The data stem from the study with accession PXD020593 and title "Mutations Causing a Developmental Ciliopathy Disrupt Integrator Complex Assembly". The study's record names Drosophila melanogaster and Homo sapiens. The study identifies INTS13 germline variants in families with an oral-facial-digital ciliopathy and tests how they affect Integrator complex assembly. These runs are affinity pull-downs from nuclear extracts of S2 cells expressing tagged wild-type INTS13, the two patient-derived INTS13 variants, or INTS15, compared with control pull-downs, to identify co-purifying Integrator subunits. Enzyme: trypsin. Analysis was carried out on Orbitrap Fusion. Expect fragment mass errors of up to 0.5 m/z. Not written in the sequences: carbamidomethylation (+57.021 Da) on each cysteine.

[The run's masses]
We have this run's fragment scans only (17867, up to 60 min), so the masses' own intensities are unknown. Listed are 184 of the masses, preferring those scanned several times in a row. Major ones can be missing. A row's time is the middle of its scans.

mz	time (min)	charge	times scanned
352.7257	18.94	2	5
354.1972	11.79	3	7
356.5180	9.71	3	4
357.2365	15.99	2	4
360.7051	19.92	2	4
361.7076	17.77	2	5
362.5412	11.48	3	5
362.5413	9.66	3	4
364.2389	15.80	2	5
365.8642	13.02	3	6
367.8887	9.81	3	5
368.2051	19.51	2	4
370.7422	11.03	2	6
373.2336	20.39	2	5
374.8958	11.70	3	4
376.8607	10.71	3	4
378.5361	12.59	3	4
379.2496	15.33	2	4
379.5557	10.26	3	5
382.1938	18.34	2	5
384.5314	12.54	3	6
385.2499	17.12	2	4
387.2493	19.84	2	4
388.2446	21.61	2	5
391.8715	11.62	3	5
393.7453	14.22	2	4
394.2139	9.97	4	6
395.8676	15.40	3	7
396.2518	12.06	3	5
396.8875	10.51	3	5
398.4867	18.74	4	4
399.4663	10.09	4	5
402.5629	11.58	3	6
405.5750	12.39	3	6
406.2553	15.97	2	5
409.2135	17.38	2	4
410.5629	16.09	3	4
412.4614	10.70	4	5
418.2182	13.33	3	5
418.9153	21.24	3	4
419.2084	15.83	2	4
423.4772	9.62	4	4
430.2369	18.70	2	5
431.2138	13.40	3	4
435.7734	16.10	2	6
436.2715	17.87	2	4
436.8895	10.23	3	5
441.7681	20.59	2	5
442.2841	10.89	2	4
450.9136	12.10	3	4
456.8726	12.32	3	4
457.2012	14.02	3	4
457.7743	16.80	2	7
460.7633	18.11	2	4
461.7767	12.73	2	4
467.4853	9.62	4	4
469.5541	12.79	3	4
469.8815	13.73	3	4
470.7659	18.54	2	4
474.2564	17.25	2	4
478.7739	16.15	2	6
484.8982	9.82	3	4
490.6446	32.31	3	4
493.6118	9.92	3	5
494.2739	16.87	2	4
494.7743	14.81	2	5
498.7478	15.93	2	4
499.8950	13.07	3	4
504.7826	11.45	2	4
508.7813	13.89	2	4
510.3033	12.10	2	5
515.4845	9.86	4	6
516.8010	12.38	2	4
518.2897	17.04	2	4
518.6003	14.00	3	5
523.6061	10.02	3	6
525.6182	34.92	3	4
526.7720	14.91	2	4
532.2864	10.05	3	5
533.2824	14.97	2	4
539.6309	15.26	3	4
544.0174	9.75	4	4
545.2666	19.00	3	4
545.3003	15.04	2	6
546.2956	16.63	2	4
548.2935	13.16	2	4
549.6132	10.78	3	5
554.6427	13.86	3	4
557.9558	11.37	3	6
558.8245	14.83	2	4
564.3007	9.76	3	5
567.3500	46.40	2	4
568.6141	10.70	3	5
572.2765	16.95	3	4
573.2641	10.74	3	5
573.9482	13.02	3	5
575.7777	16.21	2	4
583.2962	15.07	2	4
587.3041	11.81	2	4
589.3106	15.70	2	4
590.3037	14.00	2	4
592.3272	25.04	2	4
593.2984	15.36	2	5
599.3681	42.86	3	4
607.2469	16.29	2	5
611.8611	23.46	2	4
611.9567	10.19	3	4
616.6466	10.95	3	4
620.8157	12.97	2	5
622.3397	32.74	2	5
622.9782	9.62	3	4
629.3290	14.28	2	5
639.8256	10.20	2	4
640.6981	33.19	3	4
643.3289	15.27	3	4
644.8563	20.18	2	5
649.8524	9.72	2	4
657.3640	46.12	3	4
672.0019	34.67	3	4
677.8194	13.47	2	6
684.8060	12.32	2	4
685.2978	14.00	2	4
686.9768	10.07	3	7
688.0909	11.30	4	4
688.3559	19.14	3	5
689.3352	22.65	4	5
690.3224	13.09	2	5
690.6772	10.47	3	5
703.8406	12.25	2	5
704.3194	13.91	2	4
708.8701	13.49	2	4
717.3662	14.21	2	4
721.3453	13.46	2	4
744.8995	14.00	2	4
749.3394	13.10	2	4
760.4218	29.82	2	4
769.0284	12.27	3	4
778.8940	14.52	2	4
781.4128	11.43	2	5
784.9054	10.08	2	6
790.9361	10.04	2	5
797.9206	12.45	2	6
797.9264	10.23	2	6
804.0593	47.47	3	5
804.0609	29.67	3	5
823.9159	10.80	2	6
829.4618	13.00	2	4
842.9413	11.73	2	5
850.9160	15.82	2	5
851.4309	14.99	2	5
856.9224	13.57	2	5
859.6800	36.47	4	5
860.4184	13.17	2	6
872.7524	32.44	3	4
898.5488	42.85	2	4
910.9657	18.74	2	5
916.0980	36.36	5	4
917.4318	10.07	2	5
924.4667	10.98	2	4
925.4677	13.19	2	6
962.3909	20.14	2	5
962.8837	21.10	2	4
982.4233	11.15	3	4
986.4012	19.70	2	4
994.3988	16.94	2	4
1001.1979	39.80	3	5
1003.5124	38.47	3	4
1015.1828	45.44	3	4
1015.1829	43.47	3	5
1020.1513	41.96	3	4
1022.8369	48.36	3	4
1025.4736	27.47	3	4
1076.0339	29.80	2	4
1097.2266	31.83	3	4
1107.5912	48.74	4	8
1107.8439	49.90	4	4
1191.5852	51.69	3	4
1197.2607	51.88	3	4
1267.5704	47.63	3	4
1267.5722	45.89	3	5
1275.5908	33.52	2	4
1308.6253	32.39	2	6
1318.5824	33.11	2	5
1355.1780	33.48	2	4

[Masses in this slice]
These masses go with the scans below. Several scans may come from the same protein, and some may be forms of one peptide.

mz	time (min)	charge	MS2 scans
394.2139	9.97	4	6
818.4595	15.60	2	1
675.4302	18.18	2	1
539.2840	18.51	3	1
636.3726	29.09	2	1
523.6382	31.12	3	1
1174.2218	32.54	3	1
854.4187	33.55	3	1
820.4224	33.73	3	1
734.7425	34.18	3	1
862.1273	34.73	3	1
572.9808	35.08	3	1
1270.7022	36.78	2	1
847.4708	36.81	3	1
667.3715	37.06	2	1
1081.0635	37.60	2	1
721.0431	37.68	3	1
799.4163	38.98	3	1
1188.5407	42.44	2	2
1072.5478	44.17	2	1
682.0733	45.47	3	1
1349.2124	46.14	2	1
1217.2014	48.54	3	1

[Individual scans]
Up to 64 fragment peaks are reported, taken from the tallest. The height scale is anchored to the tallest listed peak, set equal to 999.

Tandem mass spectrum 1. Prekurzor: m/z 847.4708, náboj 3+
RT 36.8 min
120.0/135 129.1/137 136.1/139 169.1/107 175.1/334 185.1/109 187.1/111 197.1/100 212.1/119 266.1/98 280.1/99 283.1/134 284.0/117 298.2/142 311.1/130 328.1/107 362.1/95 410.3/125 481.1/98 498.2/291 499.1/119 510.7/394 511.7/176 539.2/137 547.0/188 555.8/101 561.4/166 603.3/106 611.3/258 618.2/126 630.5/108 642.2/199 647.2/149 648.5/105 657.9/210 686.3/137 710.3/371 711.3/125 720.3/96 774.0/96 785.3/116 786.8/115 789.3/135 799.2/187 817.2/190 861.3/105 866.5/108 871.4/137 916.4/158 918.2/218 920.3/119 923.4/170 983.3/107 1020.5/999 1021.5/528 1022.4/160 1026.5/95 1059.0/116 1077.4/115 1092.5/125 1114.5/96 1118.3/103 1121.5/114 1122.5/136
Candidate: SAPTSTFLDSEVLATPGGVVIPIIR, high, 90%
Assignments: 175.1 y1 +R | 498.2 y4 +PII | 611.3 y5 +I | 710.3 y6 +V | 866.5 y8 +GV | 923.4 y9 +G | 1020.5 y10 +P | 510.7 y10^2 | 1121.5 y11 +T | 561.4 y11^2 | 1092.5 y21^2 | 920.3 b9 | 618.2 b12^2 +SEV | 1118.3 b11-H2O | 120.0 immonium F | 499.1 y4 iso1 | 711.3 y6 iso1 | 1021.5 y10 iso1

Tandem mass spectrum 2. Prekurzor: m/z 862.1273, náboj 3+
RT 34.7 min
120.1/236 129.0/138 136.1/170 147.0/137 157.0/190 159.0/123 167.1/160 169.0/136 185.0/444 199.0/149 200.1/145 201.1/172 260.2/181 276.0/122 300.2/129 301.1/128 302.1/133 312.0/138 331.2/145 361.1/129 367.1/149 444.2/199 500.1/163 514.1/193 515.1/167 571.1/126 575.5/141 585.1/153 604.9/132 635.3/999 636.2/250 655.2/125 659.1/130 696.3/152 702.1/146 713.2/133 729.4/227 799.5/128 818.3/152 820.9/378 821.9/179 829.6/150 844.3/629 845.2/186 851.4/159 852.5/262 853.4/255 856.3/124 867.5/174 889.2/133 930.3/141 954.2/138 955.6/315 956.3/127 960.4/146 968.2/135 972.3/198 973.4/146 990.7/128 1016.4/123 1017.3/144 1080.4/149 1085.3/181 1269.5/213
Candidate: ALESLANVSLTSEPSLQN(deam)GLDLALK, very high, 98%
Assignments: 147.0 y1 +K | 260.2 y2 +L | 331.2 y3 +A | 444.2 y4 +L | 729.4 y7 +GLD | 844.3 y8 +N(deam) | 972.3 y9 +Q | 1085.3 y10 +L | 1269.5 y12 +PS | 635.3 y12^2 | 185.0 b2 +AL | 514.1 b5 +ESL | 585.1 b6 +A | 655.2 y6-NH3 | 157.0 a2 | 856.3 precursor-H2O^3 | 845.2 y8 iso1 | 973.4 y9 iso1

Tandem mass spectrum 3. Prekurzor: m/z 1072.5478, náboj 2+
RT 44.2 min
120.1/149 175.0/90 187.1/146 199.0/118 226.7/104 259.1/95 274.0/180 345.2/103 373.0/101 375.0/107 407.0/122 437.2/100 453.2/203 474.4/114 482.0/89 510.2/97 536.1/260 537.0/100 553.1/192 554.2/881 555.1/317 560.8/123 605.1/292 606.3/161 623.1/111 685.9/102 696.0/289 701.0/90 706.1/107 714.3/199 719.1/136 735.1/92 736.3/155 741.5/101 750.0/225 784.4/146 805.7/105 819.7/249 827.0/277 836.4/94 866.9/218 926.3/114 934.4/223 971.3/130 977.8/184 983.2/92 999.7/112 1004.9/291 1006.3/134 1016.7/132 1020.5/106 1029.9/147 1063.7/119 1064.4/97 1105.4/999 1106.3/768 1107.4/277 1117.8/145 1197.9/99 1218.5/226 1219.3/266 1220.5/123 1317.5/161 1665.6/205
Candidate: (pyro)-QLDLTCLVLPAGMEQGFLR, high, 90%
Assignments: 175.0 y1 +R | 1105.4 y10 | 553.1 y10^2 | 1218.5 y11 +L | 1317.5 y12 +V | 453.2 b4 | 554.2 b5 +T | 714.3 b6 +C | 926.3 b8 +LV | 536.1 b5-H2O | 696.0 b6-H2O | 1063.7 precursor-H2O^2 | 120.1 immonium F | 537.0 b5-H2O iso1 | 555.1 b5 iso1 | 1106.3 y10 iso1

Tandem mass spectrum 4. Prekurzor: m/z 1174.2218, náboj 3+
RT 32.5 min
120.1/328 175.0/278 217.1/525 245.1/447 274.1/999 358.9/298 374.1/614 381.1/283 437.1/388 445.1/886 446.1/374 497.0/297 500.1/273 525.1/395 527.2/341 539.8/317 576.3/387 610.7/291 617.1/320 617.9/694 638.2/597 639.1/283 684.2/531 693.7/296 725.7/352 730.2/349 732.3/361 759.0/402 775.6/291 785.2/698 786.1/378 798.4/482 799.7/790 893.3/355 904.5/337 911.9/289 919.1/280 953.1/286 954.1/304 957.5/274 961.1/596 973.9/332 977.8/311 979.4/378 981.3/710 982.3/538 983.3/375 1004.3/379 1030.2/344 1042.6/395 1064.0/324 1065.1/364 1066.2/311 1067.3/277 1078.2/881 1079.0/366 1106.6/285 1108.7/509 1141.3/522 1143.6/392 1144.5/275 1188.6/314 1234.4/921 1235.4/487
Candidate: SYHHLFPVPNFEELPFEAMPASSSDLTSDVR via the M+1 peak, high, 90%
Assignments: 175.0 y1 +R | 274.1 y2 +V | 979.4 y9 | 1234.4 y12 +PAS | 525.1 b4 | 638.2 b5 +L | 785.2 b6 +F | 981.3 b8 +PV | 539.8 b9^2 +P | 904.5 b15^2 | 977.8 b16^2 +F | 1042.6 b17^2 +E | 1078.2 b18^2 +A | 1143.6 b19^2 +M | 953.1 y18-H2O^2 or y18-NH3^2 | 120.1 immonium F | 639.1 b5 iso1 | 786.1 b6 iso1 | 982.3 b8 iso1 | 1235.4 y12 iso1

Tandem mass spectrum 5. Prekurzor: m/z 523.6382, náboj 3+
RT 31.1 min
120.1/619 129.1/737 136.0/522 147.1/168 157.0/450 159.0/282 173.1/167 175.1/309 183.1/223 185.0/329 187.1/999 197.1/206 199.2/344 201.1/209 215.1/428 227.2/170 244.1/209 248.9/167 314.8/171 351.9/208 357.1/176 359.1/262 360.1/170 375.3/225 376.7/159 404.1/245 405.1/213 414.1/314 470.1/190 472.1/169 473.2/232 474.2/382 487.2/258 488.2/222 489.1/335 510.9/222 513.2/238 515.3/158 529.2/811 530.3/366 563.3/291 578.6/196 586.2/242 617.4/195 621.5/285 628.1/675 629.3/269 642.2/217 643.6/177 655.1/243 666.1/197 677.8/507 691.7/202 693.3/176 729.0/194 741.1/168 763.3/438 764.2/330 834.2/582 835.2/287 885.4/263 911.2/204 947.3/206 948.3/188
Candidate: DVLDKLDQLGIAIR, very high, 99%
Assignments: 175.1 y1 +R | 359.1 y3 +AI | 472.1 y4 +I | 529.2 y5 +G | 642.2 y6 +L | 885.4 y8 +DQ | 621.5 y11^2 +DKL | 677.8 y12^2 +L | 215.1 b2 +DV | 157.0 y1-H2O | 197.1 b2-H2O | 187.1 a2 | 530.3 y5 iso1

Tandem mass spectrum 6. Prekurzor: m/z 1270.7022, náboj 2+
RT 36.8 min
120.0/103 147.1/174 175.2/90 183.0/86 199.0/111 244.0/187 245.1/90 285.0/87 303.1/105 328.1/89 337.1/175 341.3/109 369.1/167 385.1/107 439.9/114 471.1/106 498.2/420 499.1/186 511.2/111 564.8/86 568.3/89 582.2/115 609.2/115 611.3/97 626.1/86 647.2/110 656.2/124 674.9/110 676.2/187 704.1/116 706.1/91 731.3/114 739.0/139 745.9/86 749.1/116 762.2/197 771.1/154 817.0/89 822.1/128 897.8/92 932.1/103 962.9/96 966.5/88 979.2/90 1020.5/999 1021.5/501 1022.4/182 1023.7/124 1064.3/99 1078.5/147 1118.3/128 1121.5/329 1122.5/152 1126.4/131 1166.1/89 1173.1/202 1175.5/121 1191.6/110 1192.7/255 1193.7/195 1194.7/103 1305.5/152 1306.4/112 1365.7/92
Same neutral mass as scan 1, at another charge and at about the same time. The peaks in common include that scan's y4, y5, y10 and y11.
Candidate: SAPTSTFLDSEVLATPGGVVIPIIR, high, 90%
Assignments: 498.2 y4 | 611.3 y5 +I | 1020.5 y10 | 1121.5 y11 +T | 1192.7 y12 +A | 1305.5 y13 +L | 1191.6 y23^2 | 1118.3 b11-H2O | 120.0 immonium F | 499.1 y4 iso1 | 1021.5 y10 iso1 | 1122.5 y11 iso1 | 1193.7 y12 iso1 | 1306.4 y13 iso1

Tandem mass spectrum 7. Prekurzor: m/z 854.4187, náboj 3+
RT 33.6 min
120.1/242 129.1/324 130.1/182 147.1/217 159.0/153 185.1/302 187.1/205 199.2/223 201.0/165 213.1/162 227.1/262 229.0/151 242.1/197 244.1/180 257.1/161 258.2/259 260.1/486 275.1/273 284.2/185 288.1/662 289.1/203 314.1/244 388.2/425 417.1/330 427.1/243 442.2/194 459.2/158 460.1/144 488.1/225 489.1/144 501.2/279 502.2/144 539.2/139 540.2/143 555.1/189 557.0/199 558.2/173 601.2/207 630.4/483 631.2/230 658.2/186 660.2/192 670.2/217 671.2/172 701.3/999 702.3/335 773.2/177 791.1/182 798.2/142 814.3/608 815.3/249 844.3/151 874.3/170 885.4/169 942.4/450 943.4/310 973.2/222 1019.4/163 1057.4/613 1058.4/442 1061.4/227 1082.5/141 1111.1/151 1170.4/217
Candidate: TWEAIKDDEDGMLDGAIAEIIQK, very high, 99%
Assignments: 147.1 y1 +K | 275.1 y2 +Q | 388.2 y3 +I | 501.2 y4 +I | 630.4 y5 +E | 701.3 y6 +A | 814.3 y7 +I | 885.4 y8 +A | 942.4 y9 +G | 1057.4 y10 +D | 1170.4 y11 +L | 288.1 b2 +TW | 417.1 b3 +E | 488.1 b4 +A | 601.2 b5 +I | 844.3 b7 +KD | 874.3 b16^2 | 260.1 a2 | 159.0 immonium W | 631.2 y5 iso1 | 702.3 y6 iso1 | 815.3 y7 iso1 | 943.4 y9 iso1 | 1058.4 y10 iso1

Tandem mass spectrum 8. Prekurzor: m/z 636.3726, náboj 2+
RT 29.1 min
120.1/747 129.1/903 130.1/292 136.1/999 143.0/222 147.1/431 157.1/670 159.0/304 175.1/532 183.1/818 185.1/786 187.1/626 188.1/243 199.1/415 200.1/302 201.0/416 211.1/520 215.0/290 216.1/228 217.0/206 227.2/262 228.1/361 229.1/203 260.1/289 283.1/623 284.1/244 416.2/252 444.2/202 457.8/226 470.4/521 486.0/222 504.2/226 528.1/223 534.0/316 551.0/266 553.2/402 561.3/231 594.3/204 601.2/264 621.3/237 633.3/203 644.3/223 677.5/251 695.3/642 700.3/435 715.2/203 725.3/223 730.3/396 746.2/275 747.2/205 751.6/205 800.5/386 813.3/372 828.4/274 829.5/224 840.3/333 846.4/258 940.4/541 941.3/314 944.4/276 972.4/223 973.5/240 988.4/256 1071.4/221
Candidate: ALVCNLDLILK, high, 90%
Assignments: 147.1 y1 +K | 260.1 y2 +L | 828.4 y7 | 988.4 y8 +C | 185.1 b2 +AL | 444.2 b4 +VC | 129.1 y1-H2O | 157.1 a2 | 416.2 a4 | 601.2 y5 or y10^2

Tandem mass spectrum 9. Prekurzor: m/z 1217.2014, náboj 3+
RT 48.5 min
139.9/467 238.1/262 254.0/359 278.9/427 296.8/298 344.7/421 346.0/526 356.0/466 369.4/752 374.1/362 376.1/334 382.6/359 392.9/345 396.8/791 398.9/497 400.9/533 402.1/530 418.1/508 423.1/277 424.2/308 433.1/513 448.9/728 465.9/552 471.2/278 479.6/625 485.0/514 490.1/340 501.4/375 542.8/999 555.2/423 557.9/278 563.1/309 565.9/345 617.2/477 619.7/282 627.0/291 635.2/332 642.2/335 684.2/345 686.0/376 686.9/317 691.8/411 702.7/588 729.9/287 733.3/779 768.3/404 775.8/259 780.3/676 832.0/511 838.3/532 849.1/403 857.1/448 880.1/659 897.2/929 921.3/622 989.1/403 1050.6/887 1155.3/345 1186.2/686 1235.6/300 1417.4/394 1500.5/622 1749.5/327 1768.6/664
Candidate: unknown

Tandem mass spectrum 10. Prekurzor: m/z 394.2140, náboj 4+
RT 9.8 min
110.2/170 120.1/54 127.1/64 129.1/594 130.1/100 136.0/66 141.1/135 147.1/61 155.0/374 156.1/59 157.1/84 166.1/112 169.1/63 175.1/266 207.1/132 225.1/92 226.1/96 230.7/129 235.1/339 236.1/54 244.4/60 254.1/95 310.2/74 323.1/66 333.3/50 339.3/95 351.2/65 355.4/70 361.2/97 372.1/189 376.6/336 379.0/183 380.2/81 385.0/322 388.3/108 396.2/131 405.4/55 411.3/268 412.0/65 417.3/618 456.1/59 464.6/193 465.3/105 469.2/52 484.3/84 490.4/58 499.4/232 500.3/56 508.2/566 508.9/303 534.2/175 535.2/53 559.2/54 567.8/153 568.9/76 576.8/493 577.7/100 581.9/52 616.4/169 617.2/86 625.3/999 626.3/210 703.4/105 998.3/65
Candidate: APGVPHSHTRPYVR, very high, 99%
Assignments: 175.1 y1 +R | 534.2 y4 +PYV | 396.2 y6^2 +TR | 464.6 y7^2 +H | 508.2 y8^2 +S | 339.3 y8^3 | 576.8 y9^2 +H | 385.0 y9^3 | 625.3 y10^2 +P | 417.3 y10^3 | 703.4 y12^2 +GV | 169.1 b2 +AP | 226.1 b3 +G | 559.2 b6 +VPH | 157.1 y1-H2O | 499.4 y8-H2O^2 | 567.8 y9-H2O^2 | 616.4 y10-H2O^2 | 141.1 a2 | 110.2 immonium H | 136.0 immonium Y | 535.2 y4 iso1

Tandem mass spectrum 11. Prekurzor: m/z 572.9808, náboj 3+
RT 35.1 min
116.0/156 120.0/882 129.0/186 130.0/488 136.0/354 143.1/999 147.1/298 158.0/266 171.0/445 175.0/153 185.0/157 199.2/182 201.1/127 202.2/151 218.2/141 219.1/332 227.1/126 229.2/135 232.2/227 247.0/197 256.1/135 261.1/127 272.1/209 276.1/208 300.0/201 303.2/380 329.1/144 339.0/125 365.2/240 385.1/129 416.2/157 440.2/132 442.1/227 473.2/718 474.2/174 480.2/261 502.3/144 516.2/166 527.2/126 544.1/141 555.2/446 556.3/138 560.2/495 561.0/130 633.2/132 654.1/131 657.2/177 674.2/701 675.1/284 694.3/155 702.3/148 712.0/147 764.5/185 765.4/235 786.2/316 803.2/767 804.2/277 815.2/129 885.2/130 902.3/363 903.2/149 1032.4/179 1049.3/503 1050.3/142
Candidate: GLEAALIFVENSGLAGR, very high, 99%
Assignments: 175.0 y1 +R | 232.2 y2 +G | 303.2 y3 +A | 416.2 y4 +L | 473.2 y5 +G | 560.2 y6 +S | 674.2 y7 +N | 803.2 y8 +E | 902.3 y9 +V | 1049.3 y10 +F | 171.0 b2 +GL | 300.0 b3 +E | 442.1 b5 +AA | 555.2 b6 +L | 815.2 b8 +IF | 158.0 y1-NH3 | 657.2 y7-NH3 | 143.1 a2 | 272.1 a3 | 120.0 immonium F | 474.2 y5 iso1 | 556.3 b6 iso1 | 561.0 y6 iso1 | 675.1 y7 iso1 | 804.2 y8 iso1 | 903.2 y9 iso1 | 1050.3 y10 iso1

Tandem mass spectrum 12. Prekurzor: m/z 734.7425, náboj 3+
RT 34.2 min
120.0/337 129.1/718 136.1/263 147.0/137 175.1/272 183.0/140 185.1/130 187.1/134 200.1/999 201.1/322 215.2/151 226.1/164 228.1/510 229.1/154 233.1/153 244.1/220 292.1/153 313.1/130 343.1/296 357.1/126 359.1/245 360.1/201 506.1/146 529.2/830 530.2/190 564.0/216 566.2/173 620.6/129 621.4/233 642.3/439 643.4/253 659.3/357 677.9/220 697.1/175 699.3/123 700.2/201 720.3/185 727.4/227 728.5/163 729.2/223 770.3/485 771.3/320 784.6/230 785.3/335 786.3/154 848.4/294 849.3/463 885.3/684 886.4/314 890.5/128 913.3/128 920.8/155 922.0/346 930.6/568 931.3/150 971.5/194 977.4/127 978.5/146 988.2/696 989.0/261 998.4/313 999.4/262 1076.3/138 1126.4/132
Relative to scan 5, this peptide measures about 633.31 Da heavier. Recurring here: scan 5's y1, y3, y5, y6, y8, y11^2 and y12^2. Shifted by that mass: scan 5's b2 to 848.4 (b7 here).
Candidate: NLDYKDVLDKLDQLGIAIR, very high, 99%
Assignments: 175.1 y1 +R | 359.1 y3 +AI | 529.2 y5 +GI | 642.3 y6 +L | 770.3 y7 +Q | 885.3 y8 +D | 998.4 y9 +L | 1126.4 y10 +K | 564.0 y10^2 | 621.4 y11^2 +D | 677.9 y12^2 +L | 727.4 y13^2 +V | 785.3 y14^2 +D | 849.3 y15^2 +K | 930.6 y16^2 +Y | 988.2 y17^2 +D | 228.1 b2 +NL | 343.1 b3 +D | 506.1 b4 +Y | 848.4 b7 +KDV | 1076.3 b9 +LD | 200.1 a2 | 659.3 b11^2 or y17^3 | 136.1 immonium Y | 530.2 y5 iso1 | 886.4 y8 iso1

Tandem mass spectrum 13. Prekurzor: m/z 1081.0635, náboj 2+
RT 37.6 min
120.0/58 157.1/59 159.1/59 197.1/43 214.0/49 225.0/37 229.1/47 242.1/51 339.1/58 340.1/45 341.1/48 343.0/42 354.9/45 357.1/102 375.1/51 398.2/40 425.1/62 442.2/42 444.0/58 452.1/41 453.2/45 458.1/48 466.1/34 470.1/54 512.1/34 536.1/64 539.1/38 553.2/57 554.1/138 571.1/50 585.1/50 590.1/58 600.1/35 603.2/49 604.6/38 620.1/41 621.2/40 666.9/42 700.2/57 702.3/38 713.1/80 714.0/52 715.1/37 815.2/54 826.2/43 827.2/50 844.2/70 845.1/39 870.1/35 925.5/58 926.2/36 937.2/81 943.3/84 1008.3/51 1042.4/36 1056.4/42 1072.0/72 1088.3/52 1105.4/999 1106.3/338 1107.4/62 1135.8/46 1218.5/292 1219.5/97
Relative to scan 3, the neutral mass is about 17.03 Da heavier. Shared peaks include that scan's y10 and y11. Shifted by that mass: scan 3's b4 to 470.1, b5 to 571.1, b8 to 943.3.
Candidate: QLDLTCLVLPAGMEQGFLR, very high, 99%
Assignments: 620.1 y5 | 937.2 y8 +GME | 1008.3 y9 +A | 1105.4 y10 +P | 1218.5 y11 +L | 357.1 b3 +QLD | 470.1 b4 +L | 571.1 b5 +T | 844.2 b7 +CL | 943.3 b8 +V | 1056.4 b9 +L | 603.2 y5-NH3 | 1088.3 y10-NH3 | 225.0 b2-NH3 | 339.1 b3-H2O | 452.1 b4-H2O | 453.2 b4-NH3 | 554.1 b5-NH3 | 713.1 b6-H2O | 826.2 b7-H2O | 827.2 b7-NH3 | 925.5 b8-H2O | 214.0 a2 | 1072.0 precursor-H2O^2 | 120.0 immonium F | 845.1 b7 iso1 | 1106.3 y10 iso1 | 1219.5 y11 iso1

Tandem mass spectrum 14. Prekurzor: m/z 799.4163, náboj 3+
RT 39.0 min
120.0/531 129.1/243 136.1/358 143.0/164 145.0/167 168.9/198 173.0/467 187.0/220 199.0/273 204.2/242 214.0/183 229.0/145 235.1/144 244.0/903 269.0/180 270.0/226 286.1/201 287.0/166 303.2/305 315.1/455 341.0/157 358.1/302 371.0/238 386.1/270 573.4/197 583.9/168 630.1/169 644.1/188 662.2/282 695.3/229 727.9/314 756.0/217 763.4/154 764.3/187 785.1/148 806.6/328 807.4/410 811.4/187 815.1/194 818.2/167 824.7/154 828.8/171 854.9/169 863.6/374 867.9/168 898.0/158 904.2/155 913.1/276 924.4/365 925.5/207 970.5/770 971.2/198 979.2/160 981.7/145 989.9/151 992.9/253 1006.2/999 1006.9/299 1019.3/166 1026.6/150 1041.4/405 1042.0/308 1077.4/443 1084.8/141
Candidate: N(deam)GAAAADVLSAFAEATKLEYVVGK, very high, 98%
Assignments: 204.2 y2 +GK | 303.2 y3 +V | 807.4 y7 | 727.9 y13^2 | 763.4 y14^2 +A | 863.6 y16^2 +LS | 913.1 y17^2 +V | 970.5 y18^2 +D | 1006.2 y19^2 +A | 1041.4 y20^2 +A | 1077.4 y21^2 +A | 173.0 b2 +N(deam)G | 244.0 b3 +A | 315.1 b4 +A | 386.1 b5 +A | 129.1 y1-H2O | 924.4 b11-H2O | 145.0 a2 | 120.0 immonium F | 136.1 immonium Y | 925.5 b11-H2O iso1

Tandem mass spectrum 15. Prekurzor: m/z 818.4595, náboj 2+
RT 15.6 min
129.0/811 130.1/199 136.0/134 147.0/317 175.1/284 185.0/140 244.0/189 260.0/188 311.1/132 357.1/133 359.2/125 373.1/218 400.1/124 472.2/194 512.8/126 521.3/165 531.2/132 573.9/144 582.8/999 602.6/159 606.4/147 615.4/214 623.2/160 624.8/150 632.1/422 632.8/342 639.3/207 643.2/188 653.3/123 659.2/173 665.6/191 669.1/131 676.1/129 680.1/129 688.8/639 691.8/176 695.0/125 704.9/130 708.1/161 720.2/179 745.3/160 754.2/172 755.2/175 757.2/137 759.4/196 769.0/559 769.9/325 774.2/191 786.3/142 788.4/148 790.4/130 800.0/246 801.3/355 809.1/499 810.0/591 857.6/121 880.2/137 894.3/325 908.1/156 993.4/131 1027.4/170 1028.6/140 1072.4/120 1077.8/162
Candidate: KVEGNDVGEVHVILK, very high, 99%
Assignments: 147.0 y1 +K | 260.0 y2 +L | 373.1 y3 +I | 472.2 y4 +V | 894.3 y8 | 993.4 y9 +V | 704.9 y13^2 | 357.1 b3 +KVE | 643.2 b6 +GND | 1027.4 b10 | 582.8 b11^2 +H | 632.1 b12^2 +V | 688.8 b13^2 +I | 129.0 y1-H2O | 809.1 precursor-H2O^2

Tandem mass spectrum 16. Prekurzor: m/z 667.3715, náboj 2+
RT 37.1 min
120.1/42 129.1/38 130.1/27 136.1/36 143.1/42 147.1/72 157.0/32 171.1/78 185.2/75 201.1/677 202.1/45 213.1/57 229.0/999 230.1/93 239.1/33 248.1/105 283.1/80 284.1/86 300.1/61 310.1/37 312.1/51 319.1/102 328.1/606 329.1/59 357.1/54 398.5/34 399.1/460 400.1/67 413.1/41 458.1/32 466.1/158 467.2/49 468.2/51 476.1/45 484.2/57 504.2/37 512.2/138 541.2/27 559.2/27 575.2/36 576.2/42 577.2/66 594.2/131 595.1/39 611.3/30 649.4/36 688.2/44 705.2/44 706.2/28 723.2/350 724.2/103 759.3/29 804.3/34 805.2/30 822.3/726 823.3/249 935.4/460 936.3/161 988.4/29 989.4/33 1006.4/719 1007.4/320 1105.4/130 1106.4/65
Candidate: DLVAIVEQFATK, very high, 99%
Assignments: 147.1 y1 +K | 248.1 y2 +T | 319.1 y3 +A | 466.1 y4 +F | 594.2 y5 +Q | 723.2 y6 +E | 822.3 y7 +V | 935.4 y8 +I | 468.2 y8^2 | 1006.4 y9 +A | 1105.4 y10 +V | 229.0 b2 +DL | 328.1 b3 +V | 399.1 b4 +A | 512.2 b5 +I | 611.3 b6 +V | 129.1 y1-H2O | 576.2 y5-H2O | 577.2 y5-NH3 | 705.2 y6-H2O | 804.3 y7-H2O | 988.4 y9-H2O | 989.4 y9-NH3 | 310.1 b3-H2O | 201.1 a2 | 300.1 a3 | 484.2 a5 | 120.1 immonium F | 400.1 b4 iso1 | 467.2 y4 iso1 | 595.1 y5 iso1 | 724.2 y6 iso1 | 823.3 y7 iso1 | 936.3 y8 iso1 | 1007.4 y9 iso1 | 1106.4 y10 iso1

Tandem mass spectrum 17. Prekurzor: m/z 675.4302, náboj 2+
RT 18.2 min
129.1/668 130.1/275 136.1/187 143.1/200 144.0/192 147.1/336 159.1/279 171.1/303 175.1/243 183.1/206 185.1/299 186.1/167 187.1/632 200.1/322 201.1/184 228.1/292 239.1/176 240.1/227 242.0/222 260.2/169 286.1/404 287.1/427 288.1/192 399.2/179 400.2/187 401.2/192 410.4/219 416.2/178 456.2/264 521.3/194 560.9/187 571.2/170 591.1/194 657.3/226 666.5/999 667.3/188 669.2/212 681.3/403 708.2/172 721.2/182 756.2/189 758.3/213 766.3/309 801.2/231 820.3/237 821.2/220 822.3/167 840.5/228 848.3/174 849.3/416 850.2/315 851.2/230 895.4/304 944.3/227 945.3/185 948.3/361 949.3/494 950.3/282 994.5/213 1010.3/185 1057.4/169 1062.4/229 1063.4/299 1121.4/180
Candidate: QQVVTIPKPVIK, very high, 99%
Assignments: 147.1 y1 +K | 260.2 y2 +I | 456.2 y4 +PV | 681.3 y6 +PK | 895.4 y8 +TI | 994.5 y9 +V | 669.2 b6 | 766.3 b7 +P | 242.0 y2-H2O | 666.5 precursor-H2O^2

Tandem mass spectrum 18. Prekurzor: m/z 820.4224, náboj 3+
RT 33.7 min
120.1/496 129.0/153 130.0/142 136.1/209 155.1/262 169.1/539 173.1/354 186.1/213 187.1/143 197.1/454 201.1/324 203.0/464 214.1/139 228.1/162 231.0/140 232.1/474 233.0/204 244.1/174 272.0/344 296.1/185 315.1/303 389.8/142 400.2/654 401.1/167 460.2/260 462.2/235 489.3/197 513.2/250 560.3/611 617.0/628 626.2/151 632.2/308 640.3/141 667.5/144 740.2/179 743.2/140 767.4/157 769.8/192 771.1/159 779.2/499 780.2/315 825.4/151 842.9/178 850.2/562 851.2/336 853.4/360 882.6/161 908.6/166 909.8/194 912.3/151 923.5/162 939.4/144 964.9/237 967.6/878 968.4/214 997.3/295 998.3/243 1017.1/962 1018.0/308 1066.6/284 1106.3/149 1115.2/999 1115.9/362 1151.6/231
Candidate: VMPVVGGDRNPLNLFAFGDIDGR, very high, 99%
Assignments: 232.1 y2 +GR | 460.2 y4 +ID | 632.2 y6 +GD | 779.2 y7 +F | 850.2 y8 +A | 997.3 y9 +F | 853.4 y15^2 | 939.4 y17^2 +GD | 967.6 y18^2 +G | 1017.1 y19^2 +V | 1066.6 y20^2 +V | 1115.2 y21^2 +P | 231.0 b2 +VM | 640.3 b7 | 513.2 b10^2 +DRN | 203.0 a2 | 214.1 y2-H2O or b4^2 | 120.1 immonium F | 780.2 y7 iso1 | 851.2 y8 iso1

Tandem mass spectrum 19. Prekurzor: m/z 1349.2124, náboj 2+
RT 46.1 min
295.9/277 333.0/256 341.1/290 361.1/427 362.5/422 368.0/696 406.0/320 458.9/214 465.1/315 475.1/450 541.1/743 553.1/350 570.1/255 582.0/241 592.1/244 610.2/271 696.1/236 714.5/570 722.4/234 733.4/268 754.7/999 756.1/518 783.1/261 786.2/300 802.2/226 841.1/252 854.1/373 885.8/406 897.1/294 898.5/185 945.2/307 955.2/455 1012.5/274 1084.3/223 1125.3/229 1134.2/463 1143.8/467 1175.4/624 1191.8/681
Candidate: unassigned

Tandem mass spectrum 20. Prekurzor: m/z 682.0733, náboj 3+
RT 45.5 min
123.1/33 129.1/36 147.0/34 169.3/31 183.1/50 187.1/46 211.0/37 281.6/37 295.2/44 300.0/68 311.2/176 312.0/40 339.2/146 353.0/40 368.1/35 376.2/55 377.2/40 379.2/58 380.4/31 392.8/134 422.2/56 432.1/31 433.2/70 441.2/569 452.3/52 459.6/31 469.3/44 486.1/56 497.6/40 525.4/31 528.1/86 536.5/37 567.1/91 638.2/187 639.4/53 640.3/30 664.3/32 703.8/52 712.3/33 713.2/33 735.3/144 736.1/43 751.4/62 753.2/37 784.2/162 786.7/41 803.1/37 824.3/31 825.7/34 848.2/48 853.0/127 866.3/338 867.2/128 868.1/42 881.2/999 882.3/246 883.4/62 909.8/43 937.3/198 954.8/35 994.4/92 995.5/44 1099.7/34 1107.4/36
Candidate: LRLLLQEALWPEGKLHK, high, 90%
Assignments: 147.0 y1 +K | 994.4 y8 | 497.6 y8^2 | 1107.4 y9 +L | 866.3 b7 | 937.3 b8 +A | 469.3 b8^2 | 824.3 b14^2 | 881.2 b15^2 +L | 867.2 b7 iso1 | 995.5 y8 iso1

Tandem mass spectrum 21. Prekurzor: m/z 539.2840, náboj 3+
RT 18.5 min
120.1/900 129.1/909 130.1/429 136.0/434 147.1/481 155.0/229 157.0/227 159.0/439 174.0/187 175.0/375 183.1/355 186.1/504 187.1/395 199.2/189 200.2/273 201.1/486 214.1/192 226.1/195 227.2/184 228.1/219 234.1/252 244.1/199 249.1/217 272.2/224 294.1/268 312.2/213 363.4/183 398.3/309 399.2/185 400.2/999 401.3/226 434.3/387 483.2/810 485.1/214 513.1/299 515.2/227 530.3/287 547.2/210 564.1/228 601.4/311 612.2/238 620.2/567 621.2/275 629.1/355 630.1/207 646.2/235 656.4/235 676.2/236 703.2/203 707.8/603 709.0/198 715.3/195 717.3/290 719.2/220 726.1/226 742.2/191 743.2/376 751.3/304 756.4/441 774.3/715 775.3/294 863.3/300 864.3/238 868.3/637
Candidate: NSCRPGAVGGFLPGVK, very high, 99%
Assignments: 147.1 y1 +K | 400.2 y4 +PGV | 513.1 y5 +L | 717.3 y7 +GF | 774.3 y8 +G | 707.8 y14^2 | 751.3 y15^2 +S | 743.2 b7 | 129.1 y1-H2O | 228.1 y2-H2O | 174.0 a2 | 120.1 immonium F | 401.3 y4 iso1 | 775.3 y8 iso1

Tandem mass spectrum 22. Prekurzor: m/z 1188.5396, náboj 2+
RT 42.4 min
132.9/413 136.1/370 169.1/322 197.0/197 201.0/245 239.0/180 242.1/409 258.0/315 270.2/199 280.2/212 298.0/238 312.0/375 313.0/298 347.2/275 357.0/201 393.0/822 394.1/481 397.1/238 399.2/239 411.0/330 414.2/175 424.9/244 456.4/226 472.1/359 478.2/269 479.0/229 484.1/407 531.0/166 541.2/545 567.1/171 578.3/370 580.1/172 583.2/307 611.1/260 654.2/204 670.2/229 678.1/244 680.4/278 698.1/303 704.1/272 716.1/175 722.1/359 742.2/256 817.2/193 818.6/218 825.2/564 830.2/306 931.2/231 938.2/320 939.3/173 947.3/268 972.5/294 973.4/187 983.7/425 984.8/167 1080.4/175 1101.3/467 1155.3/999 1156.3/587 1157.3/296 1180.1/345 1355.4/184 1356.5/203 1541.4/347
Candidate: YSCPVDIWSIGCIFAEMATR, very high, 99%
Assignments: 347.2 y3 +ATR | 478.2 y4 +M | 678.1 y6 +AE | 825.2 y7 +F | 938.2 y8 +I | 1155.3 y10 +GC | 578.3 y10^2 | 1355.4 y12 +SI | 1541.4 y13 +W | 983.7 y17^2 | 411.0 b3 +YSC | 722.1 b6 +PVD | 258.0 y2-H2O | 393.0 b3-H2O | 704.1 b6-H2O | 817.2 b7-H2O | 1080.4 a9 or y9-H2O | 939.3 y8 iso1 | 1156.3 y10 iso1

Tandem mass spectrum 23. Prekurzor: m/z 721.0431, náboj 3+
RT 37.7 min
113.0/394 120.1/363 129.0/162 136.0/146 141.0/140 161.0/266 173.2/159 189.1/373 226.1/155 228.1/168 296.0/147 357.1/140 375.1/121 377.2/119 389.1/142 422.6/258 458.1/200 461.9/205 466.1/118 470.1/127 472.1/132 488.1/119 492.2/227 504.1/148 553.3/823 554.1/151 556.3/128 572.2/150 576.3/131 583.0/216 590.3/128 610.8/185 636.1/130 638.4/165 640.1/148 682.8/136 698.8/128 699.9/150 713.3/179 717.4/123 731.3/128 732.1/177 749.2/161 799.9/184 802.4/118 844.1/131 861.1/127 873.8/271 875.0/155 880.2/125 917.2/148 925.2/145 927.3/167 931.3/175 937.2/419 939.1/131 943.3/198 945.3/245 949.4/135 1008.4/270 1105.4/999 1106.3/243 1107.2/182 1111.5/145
The same neutral mass as scan 13, in a different charge state and at about the same time. Shared peaks include scan 13's b3, b4, b7, b8, y8, y9 and y10.
Candidate: QLDLTCLVLPAGMEQGFLR, very high, 99%
Assignments: 492.2 y4 | 749.2 y6 +EQ | 375.1 y6^2 | 880.2 y7 +M | 937.2 y8 +G | 1008.4 y9 +A | 1105.4 y10 +P | 553.3 y10^2 | 357.1 b3 +QLD | 470.1 b4 +L | 844.1 b7 +TCL | 943.3 b8 +V | 731.3 b6 or y6-H2O | 120.1 immonium F | 1106.3 y10 iso1

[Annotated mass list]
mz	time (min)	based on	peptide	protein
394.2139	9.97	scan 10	APGVPHSHTRPYVR	RpL18
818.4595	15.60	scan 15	KVEGNDVGEVHVILK	ytr
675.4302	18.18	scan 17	QQVVTIPKPVIK	Taf9
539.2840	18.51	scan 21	NSCRPGAVGGFLPGVK	RtcB
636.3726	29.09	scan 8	ALVCNLDLILK	msps
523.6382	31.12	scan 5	DVLDKLDQLGIAIR	RtcB
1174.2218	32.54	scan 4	SYHHLFPVPNFEELPFEAMPASSSDLTSDVR via the M+1 peak	Ssl1
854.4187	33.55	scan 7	TWEAIKDDEDGMLDGAIAEIIQK	Ssl1
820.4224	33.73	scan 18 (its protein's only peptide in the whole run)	VMPVVGGDRNPLNLFAFGDIDGR	anon-EST:Posey268 (rests on one peptide)
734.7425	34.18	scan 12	NLDYKDVLDKLDQLGIAIR	RtcB
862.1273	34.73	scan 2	ALESLANVSLTSEPSLQN(deam)GLDLALK	Ssl1
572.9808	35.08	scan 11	GLEAALIFVENSGLAGR	msps
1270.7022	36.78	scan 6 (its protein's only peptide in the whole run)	SAPTSTFLDSEVLATPGGVVIPIIR	LD25551p (B3DN52) (rests on one peptide)
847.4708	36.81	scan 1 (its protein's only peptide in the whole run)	SAPTSTFLDSEVLATPGGVVIPIIR	LD25551p (B3DN52) (rests on one peptide)
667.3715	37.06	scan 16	DLVAIVEQFATK	DNAlig3
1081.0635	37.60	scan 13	QLDLTCLVLPAGMEQGFLR	Pdcd4
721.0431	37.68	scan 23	QLDLTCLVLPAGMEQGFLR	Pdcd4
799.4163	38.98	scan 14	N(deam)GAAAADVLSAFAEATKLEYVVGK	msps
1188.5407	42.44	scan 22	YSCPVDIWSIGCIFAEMATR	Cdk1
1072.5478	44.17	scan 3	(pyro)-QLDLTCLVLPAGMEQGFLR	Pdcd4
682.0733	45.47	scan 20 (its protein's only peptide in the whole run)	LRLLLQEALWPEGKLHK	DYNC2I1 (rests on one peptide)
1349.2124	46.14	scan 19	unlabelled	-
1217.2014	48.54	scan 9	unlabelled	-

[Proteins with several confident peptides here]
- Scans 2, 4 and 7: 3 peptides of General transcription factor IIH subunit (Ssl1, Q9VNP8). These scans cover residues 21-43, 133-157 and 324-354 of its 438 residues.
- Scans 5, 12 and 21: 3 peptides of RNA-splicing ligase RtcB homolog (RtcB, Q9VIW7). These scans cover residues 53-68 and 443-461 of its 506 residues.
- Scans 8, 11 and 14: 3 peptides of Protein mini spindles (msps, Q9VEZ3). These scans cover residues 68-84, 690-713 and 1224-1234 of its 2042 residues.